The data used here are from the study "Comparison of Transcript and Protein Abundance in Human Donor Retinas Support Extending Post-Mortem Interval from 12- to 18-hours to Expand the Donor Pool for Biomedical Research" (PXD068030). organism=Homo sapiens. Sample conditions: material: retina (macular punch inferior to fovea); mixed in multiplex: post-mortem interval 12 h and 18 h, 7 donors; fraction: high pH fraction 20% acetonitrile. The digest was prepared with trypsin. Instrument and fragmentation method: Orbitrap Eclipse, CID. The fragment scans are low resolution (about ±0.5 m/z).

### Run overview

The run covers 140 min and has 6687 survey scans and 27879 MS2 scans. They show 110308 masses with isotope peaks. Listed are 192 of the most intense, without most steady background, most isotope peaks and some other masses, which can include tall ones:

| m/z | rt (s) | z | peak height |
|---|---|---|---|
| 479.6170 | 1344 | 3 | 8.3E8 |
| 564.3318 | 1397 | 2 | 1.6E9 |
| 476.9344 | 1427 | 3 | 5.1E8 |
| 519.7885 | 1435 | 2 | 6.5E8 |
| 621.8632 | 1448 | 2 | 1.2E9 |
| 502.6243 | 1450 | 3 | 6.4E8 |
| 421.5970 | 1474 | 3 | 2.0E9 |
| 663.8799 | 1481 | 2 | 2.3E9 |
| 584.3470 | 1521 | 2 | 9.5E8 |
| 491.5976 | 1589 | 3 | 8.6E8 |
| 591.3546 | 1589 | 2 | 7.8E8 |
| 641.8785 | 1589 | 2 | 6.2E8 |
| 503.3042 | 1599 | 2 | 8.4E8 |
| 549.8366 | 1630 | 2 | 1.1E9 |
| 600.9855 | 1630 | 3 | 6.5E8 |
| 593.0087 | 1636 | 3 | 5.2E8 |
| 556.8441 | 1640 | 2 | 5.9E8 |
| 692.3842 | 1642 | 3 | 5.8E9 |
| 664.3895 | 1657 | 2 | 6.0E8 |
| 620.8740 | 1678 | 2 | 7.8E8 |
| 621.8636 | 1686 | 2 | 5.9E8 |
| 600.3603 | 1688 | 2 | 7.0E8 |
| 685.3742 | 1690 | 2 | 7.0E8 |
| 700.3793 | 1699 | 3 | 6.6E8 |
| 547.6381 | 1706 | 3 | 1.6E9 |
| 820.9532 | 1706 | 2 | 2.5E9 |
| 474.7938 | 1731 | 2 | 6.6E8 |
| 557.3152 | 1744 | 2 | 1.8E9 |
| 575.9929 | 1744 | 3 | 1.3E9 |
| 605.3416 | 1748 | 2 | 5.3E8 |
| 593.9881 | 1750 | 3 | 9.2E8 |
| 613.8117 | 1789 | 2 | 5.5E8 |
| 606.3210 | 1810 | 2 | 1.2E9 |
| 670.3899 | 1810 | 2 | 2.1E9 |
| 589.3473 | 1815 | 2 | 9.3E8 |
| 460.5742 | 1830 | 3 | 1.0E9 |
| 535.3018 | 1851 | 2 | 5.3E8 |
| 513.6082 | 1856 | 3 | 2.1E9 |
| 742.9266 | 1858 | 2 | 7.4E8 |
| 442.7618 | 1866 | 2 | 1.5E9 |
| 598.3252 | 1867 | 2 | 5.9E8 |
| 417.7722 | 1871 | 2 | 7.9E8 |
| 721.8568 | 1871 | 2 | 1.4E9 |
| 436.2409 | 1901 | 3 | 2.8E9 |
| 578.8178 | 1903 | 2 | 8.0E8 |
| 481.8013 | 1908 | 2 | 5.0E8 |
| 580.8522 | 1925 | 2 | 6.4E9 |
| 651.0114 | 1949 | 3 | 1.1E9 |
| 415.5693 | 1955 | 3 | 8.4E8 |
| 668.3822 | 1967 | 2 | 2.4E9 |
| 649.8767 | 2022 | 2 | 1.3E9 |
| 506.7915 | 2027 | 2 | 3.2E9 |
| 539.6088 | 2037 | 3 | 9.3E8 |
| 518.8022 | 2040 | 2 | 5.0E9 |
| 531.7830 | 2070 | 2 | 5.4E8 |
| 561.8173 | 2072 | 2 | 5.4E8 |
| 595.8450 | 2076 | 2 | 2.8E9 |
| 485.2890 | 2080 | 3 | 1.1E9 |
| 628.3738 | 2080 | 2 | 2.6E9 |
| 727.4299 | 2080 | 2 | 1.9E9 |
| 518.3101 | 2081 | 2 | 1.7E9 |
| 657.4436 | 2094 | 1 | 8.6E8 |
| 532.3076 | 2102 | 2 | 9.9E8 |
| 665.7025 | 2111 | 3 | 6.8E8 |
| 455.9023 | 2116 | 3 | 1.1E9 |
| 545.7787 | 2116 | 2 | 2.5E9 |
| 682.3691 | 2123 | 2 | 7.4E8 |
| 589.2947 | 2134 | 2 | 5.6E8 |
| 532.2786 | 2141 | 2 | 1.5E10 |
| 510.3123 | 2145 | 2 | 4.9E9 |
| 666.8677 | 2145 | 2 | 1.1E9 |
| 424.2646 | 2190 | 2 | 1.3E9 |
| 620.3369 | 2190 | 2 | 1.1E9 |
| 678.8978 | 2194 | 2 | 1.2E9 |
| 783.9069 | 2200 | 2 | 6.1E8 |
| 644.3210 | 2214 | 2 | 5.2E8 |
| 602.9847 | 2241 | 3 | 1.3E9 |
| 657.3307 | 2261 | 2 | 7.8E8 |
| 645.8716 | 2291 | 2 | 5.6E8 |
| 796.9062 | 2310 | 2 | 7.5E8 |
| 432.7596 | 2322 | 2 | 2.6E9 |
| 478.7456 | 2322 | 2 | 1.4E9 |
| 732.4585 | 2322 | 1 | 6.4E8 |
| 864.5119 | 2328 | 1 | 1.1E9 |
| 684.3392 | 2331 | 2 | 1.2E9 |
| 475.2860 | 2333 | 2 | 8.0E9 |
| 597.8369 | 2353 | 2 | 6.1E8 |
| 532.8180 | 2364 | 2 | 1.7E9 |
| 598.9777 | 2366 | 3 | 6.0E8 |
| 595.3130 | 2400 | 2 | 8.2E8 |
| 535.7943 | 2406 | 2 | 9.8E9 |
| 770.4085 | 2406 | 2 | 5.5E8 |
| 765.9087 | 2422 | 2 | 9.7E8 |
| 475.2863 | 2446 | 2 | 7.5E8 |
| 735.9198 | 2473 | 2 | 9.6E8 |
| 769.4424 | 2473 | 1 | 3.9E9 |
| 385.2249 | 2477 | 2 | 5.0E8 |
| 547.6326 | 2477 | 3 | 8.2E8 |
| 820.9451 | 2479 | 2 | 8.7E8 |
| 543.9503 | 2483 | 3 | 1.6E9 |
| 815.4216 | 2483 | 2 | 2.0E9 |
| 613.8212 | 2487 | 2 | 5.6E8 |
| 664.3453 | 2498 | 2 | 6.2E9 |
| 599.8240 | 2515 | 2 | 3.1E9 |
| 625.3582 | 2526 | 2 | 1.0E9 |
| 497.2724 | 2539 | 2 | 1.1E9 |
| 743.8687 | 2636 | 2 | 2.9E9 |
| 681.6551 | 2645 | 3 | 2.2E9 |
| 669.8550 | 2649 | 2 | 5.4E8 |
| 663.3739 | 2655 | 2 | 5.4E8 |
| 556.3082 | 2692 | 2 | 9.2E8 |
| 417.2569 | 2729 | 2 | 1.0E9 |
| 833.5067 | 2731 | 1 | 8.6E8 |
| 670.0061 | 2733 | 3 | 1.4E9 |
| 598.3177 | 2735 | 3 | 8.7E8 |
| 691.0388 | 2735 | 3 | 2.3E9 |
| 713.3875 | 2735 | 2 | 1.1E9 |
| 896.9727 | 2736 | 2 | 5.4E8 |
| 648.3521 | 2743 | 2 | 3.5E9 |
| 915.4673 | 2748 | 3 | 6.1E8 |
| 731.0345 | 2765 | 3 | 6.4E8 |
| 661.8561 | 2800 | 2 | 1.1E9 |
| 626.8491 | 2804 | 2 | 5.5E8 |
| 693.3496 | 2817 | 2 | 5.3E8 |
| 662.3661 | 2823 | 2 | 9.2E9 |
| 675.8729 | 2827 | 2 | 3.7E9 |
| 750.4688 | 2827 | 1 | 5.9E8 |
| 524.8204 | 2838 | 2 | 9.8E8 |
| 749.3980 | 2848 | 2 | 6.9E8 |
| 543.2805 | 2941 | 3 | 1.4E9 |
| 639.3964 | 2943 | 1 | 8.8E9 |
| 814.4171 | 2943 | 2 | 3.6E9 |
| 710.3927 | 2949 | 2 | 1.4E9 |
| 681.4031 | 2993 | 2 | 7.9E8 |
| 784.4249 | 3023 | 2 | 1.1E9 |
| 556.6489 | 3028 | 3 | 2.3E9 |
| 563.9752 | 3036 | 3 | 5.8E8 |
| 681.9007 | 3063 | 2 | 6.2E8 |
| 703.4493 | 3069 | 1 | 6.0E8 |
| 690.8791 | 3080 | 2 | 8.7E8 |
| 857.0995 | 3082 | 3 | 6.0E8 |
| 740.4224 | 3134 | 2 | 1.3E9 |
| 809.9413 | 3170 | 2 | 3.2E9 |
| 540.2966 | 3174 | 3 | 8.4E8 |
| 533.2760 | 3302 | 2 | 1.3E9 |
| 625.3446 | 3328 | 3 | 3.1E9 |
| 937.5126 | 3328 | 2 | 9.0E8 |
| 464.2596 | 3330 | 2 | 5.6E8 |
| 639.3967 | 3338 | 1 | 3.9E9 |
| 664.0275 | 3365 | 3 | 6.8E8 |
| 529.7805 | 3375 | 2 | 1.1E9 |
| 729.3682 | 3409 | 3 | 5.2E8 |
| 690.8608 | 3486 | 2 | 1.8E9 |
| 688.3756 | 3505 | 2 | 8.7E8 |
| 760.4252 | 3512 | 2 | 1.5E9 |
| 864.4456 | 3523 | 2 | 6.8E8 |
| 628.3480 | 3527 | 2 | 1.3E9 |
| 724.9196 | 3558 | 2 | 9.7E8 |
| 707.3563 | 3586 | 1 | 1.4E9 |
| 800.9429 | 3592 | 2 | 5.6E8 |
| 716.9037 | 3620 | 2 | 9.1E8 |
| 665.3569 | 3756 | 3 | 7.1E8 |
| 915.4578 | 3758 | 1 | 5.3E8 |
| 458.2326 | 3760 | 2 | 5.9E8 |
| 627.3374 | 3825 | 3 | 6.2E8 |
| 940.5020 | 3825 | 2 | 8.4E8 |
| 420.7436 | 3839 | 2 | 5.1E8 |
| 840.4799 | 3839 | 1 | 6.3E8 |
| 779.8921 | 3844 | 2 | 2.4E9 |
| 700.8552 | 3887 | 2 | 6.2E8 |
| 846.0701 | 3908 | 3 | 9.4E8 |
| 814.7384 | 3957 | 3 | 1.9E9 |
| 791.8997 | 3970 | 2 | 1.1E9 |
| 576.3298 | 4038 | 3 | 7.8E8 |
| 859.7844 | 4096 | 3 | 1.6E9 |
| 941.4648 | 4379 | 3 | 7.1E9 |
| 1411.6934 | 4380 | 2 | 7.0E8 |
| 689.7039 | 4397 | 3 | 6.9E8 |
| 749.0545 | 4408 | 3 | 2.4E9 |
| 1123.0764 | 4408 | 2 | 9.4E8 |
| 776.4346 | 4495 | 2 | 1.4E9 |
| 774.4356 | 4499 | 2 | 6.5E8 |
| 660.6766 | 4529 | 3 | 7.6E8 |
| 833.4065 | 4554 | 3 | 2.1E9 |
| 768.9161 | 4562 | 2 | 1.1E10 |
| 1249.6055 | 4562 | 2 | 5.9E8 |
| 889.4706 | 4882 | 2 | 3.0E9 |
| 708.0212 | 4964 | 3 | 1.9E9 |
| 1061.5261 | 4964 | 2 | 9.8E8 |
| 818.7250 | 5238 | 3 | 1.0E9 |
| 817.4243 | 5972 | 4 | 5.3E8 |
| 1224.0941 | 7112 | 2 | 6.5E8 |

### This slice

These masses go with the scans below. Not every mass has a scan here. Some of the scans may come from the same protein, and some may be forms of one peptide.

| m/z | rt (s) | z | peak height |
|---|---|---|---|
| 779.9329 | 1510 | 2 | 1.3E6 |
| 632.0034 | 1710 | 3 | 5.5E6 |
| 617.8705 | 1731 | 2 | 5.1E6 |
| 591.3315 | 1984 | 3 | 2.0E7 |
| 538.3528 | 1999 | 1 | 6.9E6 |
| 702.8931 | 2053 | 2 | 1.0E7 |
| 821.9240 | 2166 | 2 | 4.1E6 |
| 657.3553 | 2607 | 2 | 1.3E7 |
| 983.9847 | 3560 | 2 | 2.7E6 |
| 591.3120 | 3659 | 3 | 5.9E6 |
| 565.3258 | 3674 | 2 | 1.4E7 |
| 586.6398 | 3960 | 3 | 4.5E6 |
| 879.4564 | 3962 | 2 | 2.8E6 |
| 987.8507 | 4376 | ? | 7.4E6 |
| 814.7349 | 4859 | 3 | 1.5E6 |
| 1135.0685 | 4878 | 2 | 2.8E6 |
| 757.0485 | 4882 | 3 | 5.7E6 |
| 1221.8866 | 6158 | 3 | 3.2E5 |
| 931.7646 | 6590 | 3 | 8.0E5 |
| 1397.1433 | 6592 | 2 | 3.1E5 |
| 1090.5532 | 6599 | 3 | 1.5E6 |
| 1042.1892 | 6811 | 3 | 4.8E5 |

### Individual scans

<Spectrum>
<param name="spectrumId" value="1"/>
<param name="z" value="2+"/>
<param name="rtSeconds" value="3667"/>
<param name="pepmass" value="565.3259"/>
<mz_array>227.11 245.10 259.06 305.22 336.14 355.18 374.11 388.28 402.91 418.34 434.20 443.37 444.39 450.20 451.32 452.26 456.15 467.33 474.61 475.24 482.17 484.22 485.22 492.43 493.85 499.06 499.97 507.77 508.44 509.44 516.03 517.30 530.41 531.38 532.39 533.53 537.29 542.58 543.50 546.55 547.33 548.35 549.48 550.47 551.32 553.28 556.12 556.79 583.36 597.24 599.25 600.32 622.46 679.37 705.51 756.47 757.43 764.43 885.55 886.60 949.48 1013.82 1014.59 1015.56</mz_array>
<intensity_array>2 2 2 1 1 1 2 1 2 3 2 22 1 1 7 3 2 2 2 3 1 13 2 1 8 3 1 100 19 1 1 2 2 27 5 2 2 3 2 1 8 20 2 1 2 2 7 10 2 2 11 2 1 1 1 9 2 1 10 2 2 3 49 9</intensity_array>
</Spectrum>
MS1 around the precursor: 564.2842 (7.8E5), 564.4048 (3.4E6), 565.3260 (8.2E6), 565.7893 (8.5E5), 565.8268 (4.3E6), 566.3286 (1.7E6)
Assigned peaks: [(599.25, "y5"), (418.34, "b1 +(tmtpro)-L"), (531.38, "b2 +L"), (756.47, "b4 +PQ"), (885.55, "b5 +E"), (1014.59, "b6 +E"), (227.11, "y2-H2O"), (484.22, "y4-H2O"), (532.39, "b2 isotope"), (600.32, "y5 isotope"), (757.43, "b4 isotope"), (886.60, "b5 isotope"), (1015.56, "b6 isotope")]
Ranked matches:
#1 (tmtpro)-LLPQEEP | 99%
Source protein: ABC-type organic anion transporter ABCA8 (ABCA8, O94911)

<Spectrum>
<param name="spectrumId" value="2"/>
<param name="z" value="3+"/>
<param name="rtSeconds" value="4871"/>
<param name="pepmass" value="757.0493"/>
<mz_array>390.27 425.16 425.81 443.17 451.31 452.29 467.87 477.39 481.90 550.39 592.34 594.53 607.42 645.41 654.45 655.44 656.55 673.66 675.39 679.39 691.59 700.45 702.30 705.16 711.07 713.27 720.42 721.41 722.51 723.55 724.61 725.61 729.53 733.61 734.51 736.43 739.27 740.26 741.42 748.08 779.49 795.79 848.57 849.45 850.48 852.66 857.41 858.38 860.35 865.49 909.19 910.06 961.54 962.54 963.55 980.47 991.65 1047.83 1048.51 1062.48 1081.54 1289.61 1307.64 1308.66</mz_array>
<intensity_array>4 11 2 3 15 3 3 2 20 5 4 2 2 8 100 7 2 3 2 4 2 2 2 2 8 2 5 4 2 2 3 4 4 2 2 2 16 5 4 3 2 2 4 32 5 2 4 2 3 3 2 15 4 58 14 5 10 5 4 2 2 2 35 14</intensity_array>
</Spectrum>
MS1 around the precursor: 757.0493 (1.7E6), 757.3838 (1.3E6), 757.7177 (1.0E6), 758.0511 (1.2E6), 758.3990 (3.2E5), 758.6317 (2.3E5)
Assigned peaks: [(451.31, "y3 +YLR"), (550.39, "y4 +V"), (679.39, "y5 +E"), (865.49, "y6 +W"), (980.47, "y7 +D"), (1081.54, "y8 +T"), (1307.64, "y10 +PE"), (654.45, "y10^2"), (711.07, "y11^2 +I"), (477.39, "b2 +(tmtpro)-TA"), (592.34, "b3 +D"), (720.42, "b4 +Q"), (849.45, "b5 +E"), (425.16, "b5^2"), (962.54, "b6 +I"), (910.06, "b13^2"), (991.65, "b14^2 +Y"), (481.90, "b6^2 or y7-H2O^2"), (645.41, "b9^2 or y10-H2O^2"), (452.29, "y3 isotope"), (850.48, "b5 isotope"), (963.55, "b6 isotope"), (1308.66, "y10 isotope")]
Ranked matches:
#1 (tmtpro)-TADQEIPETDWEVYLR | 99%
Source protein: Replication factor C subunit 3 (RFC3, P40938)

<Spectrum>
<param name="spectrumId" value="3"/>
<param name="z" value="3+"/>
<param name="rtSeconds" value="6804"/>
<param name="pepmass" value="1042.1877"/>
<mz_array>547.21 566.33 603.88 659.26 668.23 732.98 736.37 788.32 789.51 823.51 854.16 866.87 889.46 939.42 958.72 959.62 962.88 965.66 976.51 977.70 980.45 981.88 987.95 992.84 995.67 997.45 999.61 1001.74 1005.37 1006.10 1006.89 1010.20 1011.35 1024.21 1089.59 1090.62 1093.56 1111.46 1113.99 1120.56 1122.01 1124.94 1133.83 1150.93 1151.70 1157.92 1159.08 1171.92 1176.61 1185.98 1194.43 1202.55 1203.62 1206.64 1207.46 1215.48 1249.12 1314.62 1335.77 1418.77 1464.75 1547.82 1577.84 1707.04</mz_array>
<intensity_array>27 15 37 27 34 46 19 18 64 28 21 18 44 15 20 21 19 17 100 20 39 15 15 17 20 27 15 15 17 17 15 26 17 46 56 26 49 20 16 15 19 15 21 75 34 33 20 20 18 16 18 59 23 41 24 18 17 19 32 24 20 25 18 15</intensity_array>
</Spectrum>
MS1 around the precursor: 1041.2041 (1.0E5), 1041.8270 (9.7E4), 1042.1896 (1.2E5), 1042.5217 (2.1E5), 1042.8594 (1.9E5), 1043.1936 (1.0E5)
Assigned peaks: [(659.26, "y5"), (788.32, "y6 +E"), (889.46, "y7 +T"), (976.51, "y8 +S"), (1089.59, "y9 +L"), (1202.55, "y10 +L"), (1418.77, "y12 +SE"), (1547.82, "y13 +E"), (736.37, "b5"), (980.45, "b7 +ED"), (1093.56, "b8 +L"), (1206.64, "b9 +L"), (603.88, "b9^2"), (1335.77, "b10 +E"), (1464.75, "b11 +E"), (732.98, "b11^2"), (1577.84, "b12 +I"), (789.51, "b12^2"), (1707.04, "b13 +E"), (854.16, "b13^2"), (977.70, "y8 isotope"), (1090.62, "y9 isotope"), (1203.62, "y10 isotope"), (1207.46, "b9 isotope")]
Ranked matches:
#1 (tmtpro)-SVSASEDLLEEIESELLSTEFAEHR | 99%
Source protein: Coiled-coil domain-containing protein 186 (CCDC186, Q7Z3E2)

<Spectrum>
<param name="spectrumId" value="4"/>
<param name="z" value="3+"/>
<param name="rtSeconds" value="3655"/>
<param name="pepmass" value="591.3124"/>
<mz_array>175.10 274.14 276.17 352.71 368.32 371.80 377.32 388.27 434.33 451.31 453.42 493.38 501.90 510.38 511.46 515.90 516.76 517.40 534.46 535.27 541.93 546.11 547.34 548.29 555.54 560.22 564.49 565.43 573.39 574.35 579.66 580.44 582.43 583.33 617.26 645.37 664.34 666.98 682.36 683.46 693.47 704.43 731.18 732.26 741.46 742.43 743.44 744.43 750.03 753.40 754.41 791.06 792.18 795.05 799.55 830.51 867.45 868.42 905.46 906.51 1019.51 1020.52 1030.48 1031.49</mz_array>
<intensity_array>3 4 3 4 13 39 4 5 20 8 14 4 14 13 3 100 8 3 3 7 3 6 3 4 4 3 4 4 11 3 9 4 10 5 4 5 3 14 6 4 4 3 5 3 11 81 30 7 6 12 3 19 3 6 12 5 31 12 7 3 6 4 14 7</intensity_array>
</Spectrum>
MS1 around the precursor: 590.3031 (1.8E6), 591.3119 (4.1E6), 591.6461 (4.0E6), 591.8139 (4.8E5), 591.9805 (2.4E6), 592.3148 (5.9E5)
Assigned peaks: [(175.10, "y1 +R"), (274.14, "y2 +V"), (645.37, "y5 +EEI"), (742.43, "y6 +P"), (371.80, "y6^2"), (905.46, "y7 +Y"), (453.42, "y7^2"), (1019.51, "y8 +N"), (510.38, "y8^2"), (434.33, "b1 +(tmtpro)-E"), (682.36, "b3 +FT"), (753.40, "b4 +A"), (867.45, "b5 +N"), (1030.48, "b6 +Y"), (515.90, "b6^2"), (693.47, "b9^2 +PEE"), (799.55, "b11^2 +IV"), (664.34, "b3-H2O"), (683.46, "b3 isotope"), (743.44, "y6 isotope"), (754.41, "b4 isotope"), (868.42, "b5 isotope"), (906.51, "y7 isotope"), (1020.52, "y8 isotope"), (1031.49, "b6 isotope")]
Ranked matches:
#1 (tmtpro)-EFTANYPEEIVR | 99%
Source protein: ABC-type organic anion transporter ABCA8 (ABCA8, O94911)

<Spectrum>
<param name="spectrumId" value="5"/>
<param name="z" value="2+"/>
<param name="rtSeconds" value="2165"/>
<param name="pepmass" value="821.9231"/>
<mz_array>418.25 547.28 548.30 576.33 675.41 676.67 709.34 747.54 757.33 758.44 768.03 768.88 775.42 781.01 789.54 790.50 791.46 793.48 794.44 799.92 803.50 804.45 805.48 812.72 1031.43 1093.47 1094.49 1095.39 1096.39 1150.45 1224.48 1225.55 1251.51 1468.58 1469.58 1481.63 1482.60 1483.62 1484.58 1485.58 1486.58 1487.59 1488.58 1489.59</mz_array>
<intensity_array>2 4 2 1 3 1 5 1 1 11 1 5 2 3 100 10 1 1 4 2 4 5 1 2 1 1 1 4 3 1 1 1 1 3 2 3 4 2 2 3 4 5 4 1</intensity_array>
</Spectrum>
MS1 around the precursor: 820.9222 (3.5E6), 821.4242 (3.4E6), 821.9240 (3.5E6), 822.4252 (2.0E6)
Assigned peaks: [(547.28, "y11^2"), (1468.58, "b13"), (758.44, "b6-NH3"), (1469.58, "b13 isotope")]
Ranked matches:
#1 (tmtpro)-STGPGASLGTGYDR | 90%
Source protein: Claudin-3 (CLDN3, O15551)

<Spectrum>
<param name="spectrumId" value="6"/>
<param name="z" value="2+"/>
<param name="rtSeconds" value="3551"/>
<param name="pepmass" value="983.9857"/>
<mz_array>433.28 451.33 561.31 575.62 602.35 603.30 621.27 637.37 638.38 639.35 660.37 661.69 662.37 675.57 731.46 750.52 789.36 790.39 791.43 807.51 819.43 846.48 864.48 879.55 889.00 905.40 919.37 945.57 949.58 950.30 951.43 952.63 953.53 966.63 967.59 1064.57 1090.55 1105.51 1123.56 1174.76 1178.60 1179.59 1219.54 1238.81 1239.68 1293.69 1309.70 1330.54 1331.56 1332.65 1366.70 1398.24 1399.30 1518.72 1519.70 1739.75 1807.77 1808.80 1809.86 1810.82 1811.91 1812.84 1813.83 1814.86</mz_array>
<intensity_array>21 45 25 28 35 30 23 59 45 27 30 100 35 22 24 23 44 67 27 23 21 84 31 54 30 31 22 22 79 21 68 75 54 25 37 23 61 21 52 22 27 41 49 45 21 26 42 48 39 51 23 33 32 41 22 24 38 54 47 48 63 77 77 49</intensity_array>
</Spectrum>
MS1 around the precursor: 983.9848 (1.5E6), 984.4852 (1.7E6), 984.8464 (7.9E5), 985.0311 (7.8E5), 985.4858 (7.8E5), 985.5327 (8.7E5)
Assigned peaks: [(561.31, "y4"), (675.57, "y5 +N"), (789.36, "y6 +N"), (864.48, "b5"), (1178.60, "b8 +QAN(deam)"), (846.48, "b5-H2O")]
Ranked matches:
#1 (tmtpro)-SVFPEQAN(deam)NNEWAR | 40%
#2 (tmtpro)-SVFPEQ(deam)ANNNEWAR | 20%
Same sequence; the site is what is uncertain.
Source protein: 26S proteasome non-ATPase regulatory subunit 3 (PSMD3, O43242), if the peptide is right

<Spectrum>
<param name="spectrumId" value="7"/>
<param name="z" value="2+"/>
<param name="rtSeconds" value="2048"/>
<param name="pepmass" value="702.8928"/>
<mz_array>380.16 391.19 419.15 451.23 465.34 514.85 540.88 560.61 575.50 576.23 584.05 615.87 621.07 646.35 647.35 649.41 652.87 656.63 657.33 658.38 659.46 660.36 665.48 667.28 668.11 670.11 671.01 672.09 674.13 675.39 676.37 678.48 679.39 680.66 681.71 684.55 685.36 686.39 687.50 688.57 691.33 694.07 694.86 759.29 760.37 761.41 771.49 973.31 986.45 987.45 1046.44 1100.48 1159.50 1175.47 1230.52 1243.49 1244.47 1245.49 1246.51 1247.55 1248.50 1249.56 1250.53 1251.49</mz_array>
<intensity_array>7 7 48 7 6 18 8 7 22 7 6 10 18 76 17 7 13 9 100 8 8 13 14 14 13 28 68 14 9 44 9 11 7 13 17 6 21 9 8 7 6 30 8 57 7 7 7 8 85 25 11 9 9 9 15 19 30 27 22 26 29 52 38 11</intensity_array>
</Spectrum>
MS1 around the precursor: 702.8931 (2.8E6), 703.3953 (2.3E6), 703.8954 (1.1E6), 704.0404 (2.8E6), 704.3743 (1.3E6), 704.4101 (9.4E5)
Assigned peaks: [(646.35, "y6"), (986.45, "y9 +PQN(deam)"), (419.15, "b1 +(tmtpro)-N"), (759.29, "b4 +PQN(deam)"), (1046.44, "b7 +STV"), (1159.50, "b8 +L"), (1230.52, "b9 +A"), (391.19, "a1"), (694.07, "p-H2O^2"), (647.35, "y6 isotope"), (760.37, "b4 isotope"), (987.45, "y9 isotope")]
Ranked matches:
#1 (tmtpro)-NPQN(deam)STVLAR | 95%
Source protein: Treacle protein (TCOF1, Q13428)

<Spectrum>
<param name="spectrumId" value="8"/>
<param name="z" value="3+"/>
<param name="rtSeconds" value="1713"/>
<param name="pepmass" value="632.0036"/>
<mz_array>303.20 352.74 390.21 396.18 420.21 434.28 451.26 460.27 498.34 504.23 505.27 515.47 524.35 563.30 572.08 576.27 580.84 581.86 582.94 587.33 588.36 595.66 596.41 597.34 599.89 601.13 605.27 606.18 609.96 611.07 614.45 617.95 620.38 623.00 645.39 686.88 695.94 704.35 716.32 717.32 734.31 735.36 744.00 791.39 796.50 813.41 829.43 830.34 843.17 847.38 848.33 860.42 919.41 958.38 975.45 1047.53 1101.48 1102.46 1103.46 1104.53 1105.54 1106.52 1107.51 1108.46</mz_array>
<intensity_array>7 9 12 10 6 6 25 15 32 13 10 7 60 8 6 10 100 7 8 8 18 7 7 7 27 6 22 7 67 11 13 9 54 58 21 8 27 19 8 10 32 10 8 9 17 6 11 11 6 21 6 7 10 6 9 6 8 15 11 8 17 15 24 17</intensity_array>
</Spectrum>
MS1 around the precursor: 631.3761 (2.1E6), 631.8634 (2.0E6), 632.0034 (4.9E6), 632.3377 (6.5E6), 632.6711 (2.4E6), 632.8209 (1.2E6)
Assigned peaks: [(303.20, "y2 +QR"), (390.21, "y3 +S"), (504.23, "y4 +N"), (605.27, "y5 +T"), (734.31, "y6 +E"), (847.38, "y7 +L"), (975.45, "y8 +Q"), (595.66, "y10^2 +SQ"), (576.27, "b3 +(tmtpro)-TVA"), (704.35, "b4 +Q"), (791.39, "b5 +S"), (919.41, "b6 +Q"), (1047.53, "b7 +Q"), (524.35, "b7^2"), (580.84, "b8^2 +L"), (645.39, "b9^2 +E"), (796.50, "b12^2 +TNS"), (860.42, "b13^2 +Q"), (716.32, "y6-H2O"), (717.32, "y6-NH3"), (829.43, "y7-H2O"), (830.34, "y7-NH3"), (744.00, "b11-H2O^2"), (606.18, "y5 isotope"), (735.36, "y6 isotope"), (848.33, "y7 isotope")]
Ranked matches:
#1 (tmtpro)-TVAQSQQLETNSQR | 99%
Source protein: Replication factor C subunit 3 (RFC3, P40938)

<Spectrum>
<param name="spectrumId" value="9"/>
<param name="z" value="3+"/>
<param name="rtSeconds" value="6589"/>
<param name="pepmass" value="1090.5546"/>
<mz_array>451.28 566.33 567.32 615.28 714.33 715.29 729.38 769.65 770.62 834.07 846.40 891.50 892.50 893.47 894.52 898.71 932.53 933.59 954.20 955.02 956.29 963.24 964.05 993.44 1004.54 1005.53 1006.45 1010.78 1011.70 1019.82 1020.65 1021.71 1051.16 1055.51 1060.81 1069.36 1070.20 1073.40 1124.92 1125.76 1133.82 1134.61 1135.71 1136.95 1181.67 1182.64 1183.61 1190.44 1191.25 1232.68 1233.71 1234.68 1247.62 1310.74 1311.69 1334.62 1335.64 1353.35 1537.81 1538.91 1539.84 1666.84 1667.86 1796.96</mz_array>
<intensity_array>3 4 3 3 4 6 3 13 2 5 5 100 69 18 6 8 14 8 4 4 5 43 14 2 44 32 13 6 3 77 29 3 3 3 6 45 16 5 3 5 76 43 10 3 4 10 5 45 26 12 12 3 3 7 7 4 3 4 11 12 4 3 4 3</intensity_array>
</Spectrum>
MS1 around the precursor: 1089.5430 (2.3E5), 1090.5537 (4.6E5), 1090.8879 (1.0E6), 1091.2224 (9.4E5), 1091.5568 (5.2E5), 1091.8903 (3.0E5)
Assigned peaks: [(451.28, "y3 +YLR"), (566.33, "y4 +D"), (891.50, "y7 +PDL"), (1004.54, "y8 +L"), (1232.68, "y10 +VE"), (932.53, "b6"), (1182.64, "b8 +SY"), (1310.74, "b9 +Q"), (1537.81, "b11 +NI"), (769.65, "b11^2"), (1666.84, "b12 +E"), (834.07, "b12^2"), (898.71, "b13^2 +E"), (963.24, "b14^2 +E"), (1019.82, "b15^2 +I"), (1069.36, "b16^2 +V"), (1133.82, "b17^2 +E"), (1190.44, "b18^2 +L"), (892.50, "y7 isotope"), (933.59, "b6 isotope"), (1005.53, "y8 isotope"), (1183.61, "b8 isotope"), (1233.71, "y10 isotope"), (1311.69, "b9 isotope")]
Ranked matches:
#1 (tmtpro)-GVENDLSYQNIEEEIVELPDLDYLR | 99%
Source protein: E3 SUMO-protein ligase ZNF451 (ZNF451, Q9Y4E5)

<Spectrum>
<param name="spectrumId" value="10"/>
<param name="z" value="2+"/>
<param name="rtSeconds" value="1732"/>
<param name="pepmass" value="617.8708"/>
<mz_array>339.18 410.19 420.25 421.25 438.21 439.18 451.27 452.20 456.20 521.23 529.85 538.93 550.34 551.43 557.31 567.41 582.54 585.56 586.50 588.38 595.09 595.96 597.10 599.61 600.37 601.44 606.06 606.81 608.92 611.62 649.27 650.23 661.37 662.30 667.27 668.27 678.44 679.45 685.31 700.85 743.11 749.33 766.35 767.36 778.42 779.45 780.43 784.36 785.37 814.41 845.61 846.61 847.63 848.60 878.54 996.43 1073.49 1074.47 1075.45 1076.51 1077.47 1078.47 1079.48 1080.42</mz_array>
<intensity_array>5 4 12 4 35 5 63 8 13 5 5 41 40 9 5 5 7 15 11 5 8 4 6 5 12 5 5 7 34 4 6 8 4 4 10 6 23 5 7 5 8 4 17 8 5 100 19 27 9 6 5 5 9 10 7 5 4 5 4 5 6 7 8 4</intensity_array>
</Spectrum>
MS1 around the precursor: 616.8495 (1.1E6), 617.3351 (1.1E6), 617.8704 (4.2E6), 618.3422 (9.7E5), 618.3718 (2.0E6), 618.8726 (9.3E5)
Assigned peaks: [(451.27, "y1 +K(tmtpro)"), (550.34, "y2 +V"), (678.44, "y3 +Q"), (779.45, "y4 +T"), (878.54, "y5 +V"), (538.93, "y7^2 +PT"), (456.20, "b5"), (557.31, "b6 +T"), (685.31, "b7 +Q"), (784.36, "b8 +V"), (661.37, "y3-NH3"), (339.18, "b4-H2O"), (438.21, "b5-H2O"), (667.27, "b7-H2O"), (766.35, "b8-H2O"), (608.92, "p-H2O^2"), (439.18, "b5-H2O isotope"), (452.20, "y1 isotope"), (551.43, "y2 isotope"), (679.45, "y3 isotope"), (780.43, "y4 isotope"), (785.37, "b8 isotope")]
Ranked matches:
#1 TGPTVTQVK(tmtpro) | 99%
Source protein: Treacle protein (TCOF1, Q13428)

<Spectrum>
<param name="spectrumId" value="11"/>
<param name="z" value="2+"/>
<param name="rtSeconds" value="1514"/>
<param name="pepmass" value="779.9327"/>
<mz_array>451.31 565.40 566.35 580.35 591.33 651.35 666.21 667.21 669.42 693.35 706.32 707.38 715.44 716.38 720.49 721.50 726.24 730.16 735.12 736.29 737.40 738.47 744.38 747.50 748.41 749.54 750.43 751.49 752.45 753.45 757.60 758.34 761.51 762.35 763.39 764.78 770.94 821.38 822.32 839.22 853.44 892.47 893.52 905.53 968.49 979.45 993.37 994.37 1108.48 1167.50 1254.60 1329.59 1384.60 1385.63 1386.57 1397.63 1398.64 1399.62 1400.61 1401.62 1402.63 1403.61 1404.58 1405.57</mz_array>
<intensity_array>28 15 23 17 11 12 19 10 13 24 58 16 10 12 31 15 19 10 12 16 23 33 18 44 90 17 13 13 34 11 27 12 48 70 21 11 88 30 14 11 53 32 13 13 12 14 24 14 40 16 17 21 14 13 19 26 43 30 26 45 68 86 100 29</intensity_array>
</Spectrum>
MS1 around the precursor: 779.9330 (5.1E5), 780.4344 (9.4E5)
Assigned peaks: [(451.31, "y1 +K(tmtpro)"), (580.35, "y2 +E"), (651.35, "y3 +A"), (752.45, "y4 +T"), (853.44, "y5 +T"), (968.49, "y6 +D"), (1167.50, "y8 +QA"), (591.33, "b3 +(tmtpro)-SQA"), (706.32, "b4 +D"), (979.45, "b7 +TTA"), (1108.48, "b8 +E"), (770.94, "p-H2O^2"), (707.38, "b4 isotope"), (753.45, "y4 isotope")]
Ranked matches:
#1 (tmtpro)-SQADTTAEK(tmtpro) | 99%
Source protein: Protein phosphatase 1 regulatory subunit 12B (PPP1R12B, O60237)

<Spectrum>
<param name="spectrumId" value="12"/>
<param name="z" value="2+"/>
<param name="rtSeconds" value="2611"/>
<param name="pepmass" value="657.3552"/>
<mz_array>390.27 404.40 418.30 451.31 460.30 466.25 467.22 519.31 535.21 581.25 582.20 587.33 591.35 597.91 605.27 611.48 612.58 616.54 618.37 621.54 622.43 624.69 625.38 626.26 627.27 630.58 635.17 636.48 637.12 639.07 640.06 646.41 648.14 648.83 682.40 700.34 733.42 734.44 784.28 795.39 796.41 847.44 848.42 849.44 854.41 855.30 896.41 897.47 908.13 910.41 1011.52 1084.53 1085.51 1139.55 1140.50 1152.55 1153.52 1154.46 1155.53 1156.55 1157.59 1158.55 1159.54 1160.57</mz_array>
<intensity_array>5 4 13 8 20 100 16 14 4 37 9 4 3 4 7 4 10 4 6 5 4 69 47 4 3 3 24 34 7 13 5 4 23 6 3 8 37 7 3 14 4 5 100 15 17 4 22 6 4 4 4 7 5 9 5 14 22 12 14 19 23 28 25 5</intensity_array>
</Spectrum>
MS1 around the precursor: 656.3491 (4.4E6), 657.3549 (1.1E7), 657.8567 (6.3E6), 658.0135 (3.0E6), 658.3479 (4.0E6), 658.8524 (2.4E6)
Assigned peaks: [(466.25, "y4"), (581.25, "y5 +D"), (795.39, "y7 +VD"), (896.41, "y8 +T"), (418.30, "b1 +(tmtpro)-I"), (519.31, "b2 +T"), (618.37, "b3 +V"), (733.42, "b4 +D"), (848.42, "b5 +D"), (1011.52, "b6 +Y"), (1139.55, "b8 +GA"), (390.27, "a1"), (467.22, "y4 isotope"), (582.20, "y5 isotope"), (734.44, "b4 isotope"), (796.41, "y7 isotope"), (849.44, "b5 isotope"), (897.47, "y8 isotope"), (1140.50, "b8 isotope")]
Ranked matches:
#1 (tmtpro)-ITVDDYGAR | 99%
Source protein: Pikachurin (EGFLAM, Q63HQ2)

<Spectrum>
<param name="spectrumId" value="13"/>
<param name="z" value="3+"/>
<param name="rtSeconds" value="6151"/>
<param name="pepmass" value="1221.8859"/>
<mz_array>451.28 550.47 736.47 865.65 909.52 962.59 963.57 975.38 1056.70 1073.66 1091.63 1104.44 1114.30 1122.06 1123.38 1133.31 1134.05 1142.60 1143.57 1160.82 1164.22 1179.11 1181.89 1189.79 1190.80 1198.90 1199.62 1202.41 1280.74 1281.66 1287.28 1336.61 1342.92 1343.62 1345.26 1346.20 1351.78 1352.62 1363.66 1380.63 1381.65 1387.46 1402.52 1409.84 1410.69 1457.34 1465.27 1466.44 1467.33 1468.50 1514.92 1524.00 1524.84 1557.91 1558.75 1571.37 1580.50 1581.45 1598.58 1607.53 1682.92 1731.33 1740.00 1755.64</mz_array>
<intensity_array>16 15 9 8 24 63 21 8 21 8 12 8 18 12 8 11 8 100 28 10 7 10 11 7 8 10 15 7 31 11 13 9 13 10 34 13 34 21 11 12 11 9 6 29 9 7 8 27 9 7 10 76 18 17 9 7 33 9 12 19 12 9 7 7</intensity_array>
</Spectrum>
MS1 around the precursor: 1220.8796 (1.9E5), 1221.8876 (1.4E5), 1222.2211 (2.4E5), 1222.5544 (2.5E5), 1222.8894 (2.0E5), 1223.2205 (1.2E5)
Assigned peaks: [(451.28, "y1 +K(tmtpro)"), (550.47, "y2 +V"), (736.47, "y3 +W"), (865.65, "y4 +E"), (962.59, "y5 +P"), (1091.63, "y6 +E"), (909.52, "y13^2"), (1056.70, "y15^2 +MY"), (1114.30, "y16^2 +D"), (1142.60, "y17^2 +G"), (1198.90, "y18^2 +I"), (1280.74, "y19^2 +Y"), (1345.26, "y20^2 +E"), (1409.84, "y21^2 +E"), (1466.44, "y22^2 +L"), (1524.00, "y23^2 +D"), (1580.50, "y24^2 +I"), (1740.00, "y27^2 +DGF"), (975.38, "b9"), (1104.44, "b10 +E"), (1380.63, "b12 +YI"), (1179.11, "b21^2"), (1287.28, "b23^2 +TD"), (1351.78, "b24^2 +E"), (1557.91, "b27^2 +PEW"), (1607.53, "b28^2 +V"), (1073.66, "y6-H2O"), (1457.34, "y22-H2O^2"), (1514.92, "y23-H2O^2"), (1571.37, "y24-H2O^2"), (1363.66, "b12-NH3"), (1122.06, "b20^2 or y26^3"), (963.57, "y5 isotope"), (1381.65, "b12 isotope")]
Ranked matches:
#1 NADGFIDLEEYIGDMYSHDGNTDEPEWVK(tmtpro) | 99%
Source protein: Calumenin (CALU, O43852)

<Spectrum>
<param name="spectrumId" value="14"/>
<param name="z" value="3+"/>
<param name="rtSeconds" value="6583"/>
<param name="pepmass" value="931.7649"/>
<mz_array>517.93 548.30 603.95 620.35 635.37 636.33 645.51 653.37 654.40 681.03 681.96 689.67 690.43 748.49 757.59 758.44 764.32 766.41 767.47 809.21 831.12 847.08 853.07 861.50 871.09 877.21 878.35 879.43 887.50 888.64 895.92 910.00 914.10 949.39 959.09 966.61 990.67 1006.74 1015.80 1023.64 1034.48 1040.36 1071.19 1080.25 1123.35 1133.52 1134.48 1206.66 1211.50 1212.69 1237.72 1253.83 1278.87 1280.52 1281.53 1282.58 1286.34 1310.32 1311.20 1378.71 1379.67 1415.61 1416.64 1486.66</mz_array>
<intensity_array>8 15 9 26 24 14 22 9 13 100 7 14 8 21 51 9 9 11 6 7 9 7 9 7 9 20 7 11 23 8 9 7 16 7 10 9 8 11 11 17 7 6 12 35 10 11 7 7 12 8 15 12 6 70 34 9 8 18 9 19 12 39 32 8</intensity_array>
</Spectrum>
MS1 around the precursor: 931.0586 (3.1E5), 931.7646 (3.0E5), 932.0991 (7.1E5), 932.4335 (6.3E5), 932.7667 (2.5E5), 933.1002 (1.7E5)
Assigned peaks: [(635.37, "y5"), (764.32, "y6 +E"), (1040.36, "y8 +YI"), (1415.61, "y11 +PDY"), (1486.66, "y12 +A"), (620.35, "b3 +(tmtpro)-SLD"), (887.50, "b6 +PGL"), (1034.48, "b7 +F"), (1206.66, "b9 +DG"), (1378.71, "b11 +TA"), (959.09, "b15^2"), (1015.80, "b16^2 +I"), (1080.25, "b17^2 +E"), (1237.72, "b20^2 +EDA"), (681.03, "b11-H2O^2"), (1006.74, "b16-H2O^2"), (1071.19, "b17-H2O^2"), (877.21, "y7 or b14^2"), (888.64, "b6 isotope"), (1379.67, "b11 isotope"), (1416.64, "y11 isotope")]
Ranked matches:
#1 (tmtpro)-SLDPGLFDGTAPDYYIEEDADW | 90%
Source protein: Isoform 2 of Kazrin (KAZN, Q674X7-2) (or a close relative)

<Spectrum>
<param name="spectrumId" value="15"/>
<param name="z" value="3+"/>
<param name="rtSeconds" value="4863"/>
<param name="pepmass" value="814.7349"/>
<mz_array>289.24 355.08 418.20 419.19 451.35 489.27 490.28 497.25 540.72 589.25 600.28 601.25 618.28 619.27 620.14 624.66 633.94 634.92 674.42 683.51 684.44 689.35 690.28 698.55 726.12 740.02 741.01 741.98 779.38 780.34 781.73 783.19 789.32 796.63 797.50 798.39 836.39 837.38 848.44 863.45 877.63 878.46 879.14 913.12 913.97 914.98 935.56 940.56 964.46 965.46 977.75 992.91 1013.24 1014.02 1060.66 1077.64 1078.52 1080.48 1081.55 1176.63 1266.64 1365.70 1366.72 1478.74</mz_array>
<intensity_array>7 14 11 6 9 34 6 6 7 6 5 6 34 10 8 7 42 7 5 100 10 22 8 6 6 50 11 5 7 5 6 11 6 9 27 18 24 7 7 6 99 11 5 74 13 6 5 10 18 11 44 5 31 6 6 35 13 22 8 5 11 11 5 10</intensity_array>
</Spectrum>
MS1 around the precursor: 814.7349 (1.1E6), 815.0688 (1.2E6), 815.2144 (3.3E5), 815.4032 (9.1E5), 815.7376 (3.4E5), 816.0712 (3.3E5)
Assigned peaks: [(289.24, "y2 +NR"), (418.20, "y3 +E"), (489.27, "y4 +A"), (618.28, "y5 +E"), (689.35, "y6 +A"), (836.39, "y7 +F"), (964.46, "y8 +Q"), (1176.63, "y10 +VL"), (1080.48, "b8"), (1266.64, "b9 +W"), (633.94, "b9^2"), (1365.70, "b10 +V"), (683.51, "b10^2"), (1478.74, "b11 +L"), (740.02, "b11^2"), (877.63, "b13^2 +QF"), (913.12, "b14^2 +A"), (977.75, "b15^2 +E"), (1013.24, "b16^2 +A"), (600.28, "y5-H2O"), (601.25, "y5-NH3"), (789.32, "b5-H2O"), (674.42, "b10-H2O^2"), (1077.64, "b17^2 or y9"), (490.28, "y4 isotope"), (619.27, "y5 isotope"), (690.28, "y6 isotope"), (837.38, "y7 isotope"), (965.46, "y8 isotope"), (1081.55, "b8 isotope"), (1366.72, "b10 isotope")]
Ranked matches:
#1 (tmtpro)-QSSAESDAWVLQFAEAENR | 99%
Source protein: Putative nucleotidyltransferase MAB21L1 (MAB21L1, Q13394)

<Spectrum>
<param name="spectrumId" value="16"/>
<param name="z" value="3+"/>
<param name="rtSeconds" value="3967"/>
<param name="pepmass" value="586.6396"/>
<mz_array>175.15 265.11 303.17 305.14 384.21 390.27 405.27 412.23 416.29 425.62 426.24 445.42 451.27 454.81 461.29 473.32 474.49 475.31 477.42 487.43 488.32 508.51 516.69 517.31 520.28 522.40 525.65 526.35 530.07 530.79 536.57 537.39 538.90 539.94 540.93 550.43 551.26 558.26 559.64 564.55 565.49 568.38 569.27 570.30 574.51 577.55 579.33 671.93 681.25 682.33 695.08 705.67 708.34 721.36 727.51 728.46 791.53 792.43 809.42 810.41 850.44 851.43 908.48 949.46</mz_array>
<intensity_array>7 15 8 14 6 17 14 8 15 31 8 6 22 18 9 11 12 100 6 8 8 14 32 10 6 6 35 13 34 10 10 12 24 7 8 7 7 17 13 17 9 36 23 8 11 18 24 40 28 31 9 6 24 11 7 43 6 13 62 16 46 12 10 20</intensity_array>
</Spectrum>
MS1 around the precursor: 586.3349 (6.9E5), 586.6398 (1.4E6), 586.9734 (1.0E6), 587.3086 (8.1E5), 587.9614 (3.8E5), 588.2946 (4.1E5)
Assigned peaks: [(175.15, "y1 +R"), (303.17, "y2 +Q"), (416.29, "y3 +I"), (579.33, "y4 +Y"), (708.34, "y5 +E"), (809.42, "y6 +T"), (405.27, "y6^2"), (908.48, "y7 +V"), (454.81, "y7^2"), (538.90, "y9^2 +PA"), (682.33, "b3 +(tmtpro)-DFD"), (850.44, "b5 +PA"), (949.46, "b6 +V"), (475.31, "b6^2"), (525.65, "b7^2 +T"), (671.93, "b9^2 +EY"), (728.46, "b10^2 +I"), (516.69, "b7-H2O^2"), (792.43, "b11^2 or y6-NH3"), (810.41, "y6 isotope"), (851.43, "b5 isotope")]
Ranked matches:
#1 (tmtpro)-DFDPAVTEYIQR | 99%
Source protein: Fructose-1,6-bisphosphatase 1 (FBP1, P09467)

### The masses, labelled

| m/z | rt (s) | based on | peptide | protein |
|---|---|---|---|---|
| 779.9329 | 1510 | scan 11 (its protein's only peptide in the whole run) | (tmtpro)-SQADTTAEK(tmtpro) | PPP1R12B (rests on one peptide) |
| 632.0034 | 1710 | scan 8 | (tmtpro)-TVAQSQQLETNSQR | RFC3 |
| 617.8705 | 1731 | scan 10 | TGPTVTQVK(tmtpro) | TCOF1 |
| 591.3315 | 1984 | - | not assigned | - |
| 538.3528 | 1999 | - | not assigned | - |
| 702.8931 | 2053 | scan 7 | (tmtpro)-NPQN(deam)STVLAR | TCOF1 |
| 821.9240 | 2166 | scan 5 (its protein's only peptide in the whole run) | (tmtpro)-STGPGASLGTGYDR | CLDN3 (rests on one peptide) |
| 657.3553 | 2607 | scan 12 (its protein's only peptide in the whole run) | (tmtpro)-ITVDDYGAR | EGFLAM (rests on one peptide) |
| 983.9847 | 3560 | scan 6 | (tmtpro)-SVFPEQAN(deam)NNEWAR (only a guess) | PSMD3, if the peptide is right |
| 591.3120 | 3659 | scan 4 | (tmtpro)-EFTANYPEEIVR | ABCA8 |
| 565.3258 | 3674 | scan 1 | (tmtpro)-LLPQEEP | ABCA8 |
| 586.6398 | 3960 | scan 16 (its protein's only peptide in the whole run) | (tmtpro)-DFDPAVTEYIQR | FBP1 (rests on one peptide) |
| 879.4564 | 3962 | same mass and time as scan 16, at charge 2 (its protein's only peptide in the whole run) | (tmtpro)-DFDPAVTEYIQR | FBP1 (rests on one peptide) |
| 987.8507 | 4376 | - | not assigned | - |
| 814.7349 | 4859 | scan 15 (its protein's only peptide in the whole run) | (tmtpro)-QSSAESDAWVLQFAEAENR | MAB21L1 (rests on one peptide) |
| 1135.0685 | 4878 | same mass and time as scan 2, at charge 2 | (tmtpro)-TADQEIPETDWEVYLR | RFC3 |
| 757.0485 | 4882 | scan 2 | (tmtpro)-TADQEIPETDWEVYLR | RFC3 |
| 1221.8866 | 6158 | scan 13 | NADGFIDLEEYIGDMYSHDGNTDEPEWVK(tmtpro) | CALU |
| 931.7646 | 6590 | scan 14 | (tmtpro)-SLDPGLFDGTAPDYYIEEDADW | KAZN (or a close relative) |
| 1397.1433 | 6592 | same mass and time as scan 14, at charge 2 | (tmtpro)-SLDPGLFDGTAPDYYIEEDADW | KAZN (or a close relative) |
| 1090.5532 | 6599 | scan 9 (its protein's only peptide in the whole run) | (tmtpro)-GVENDLSYQNIEEEIVELPDLDYLR | ZNF451 (rests on one peptide) |
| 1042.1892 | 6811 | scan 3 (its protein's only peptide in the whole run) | (tmtpro)-SVSASEDLLEEIESELLSTEFAEHR | CCDC186 (rests on one peptide) |

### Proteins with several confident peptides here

- Scans 1 and 4: 2 peptides of ABC-type organic anion transporter ABCA8 (ABCA8, O94911). These scans cover residues 115-126 and 1615-1621 of its 1621 residues.
- Scans 2 and 8: 2 peptides of Replication factor C subunit 3 (RFC3, P40938). These scans cover residues 114-127 and 241-256 of its 356 residues.
- Scans 7 and 10: 2 peptides of Treacle protein (TCOF1, Q13428). These scans cover residues 747-755 and 833-842 of its 1488 residues.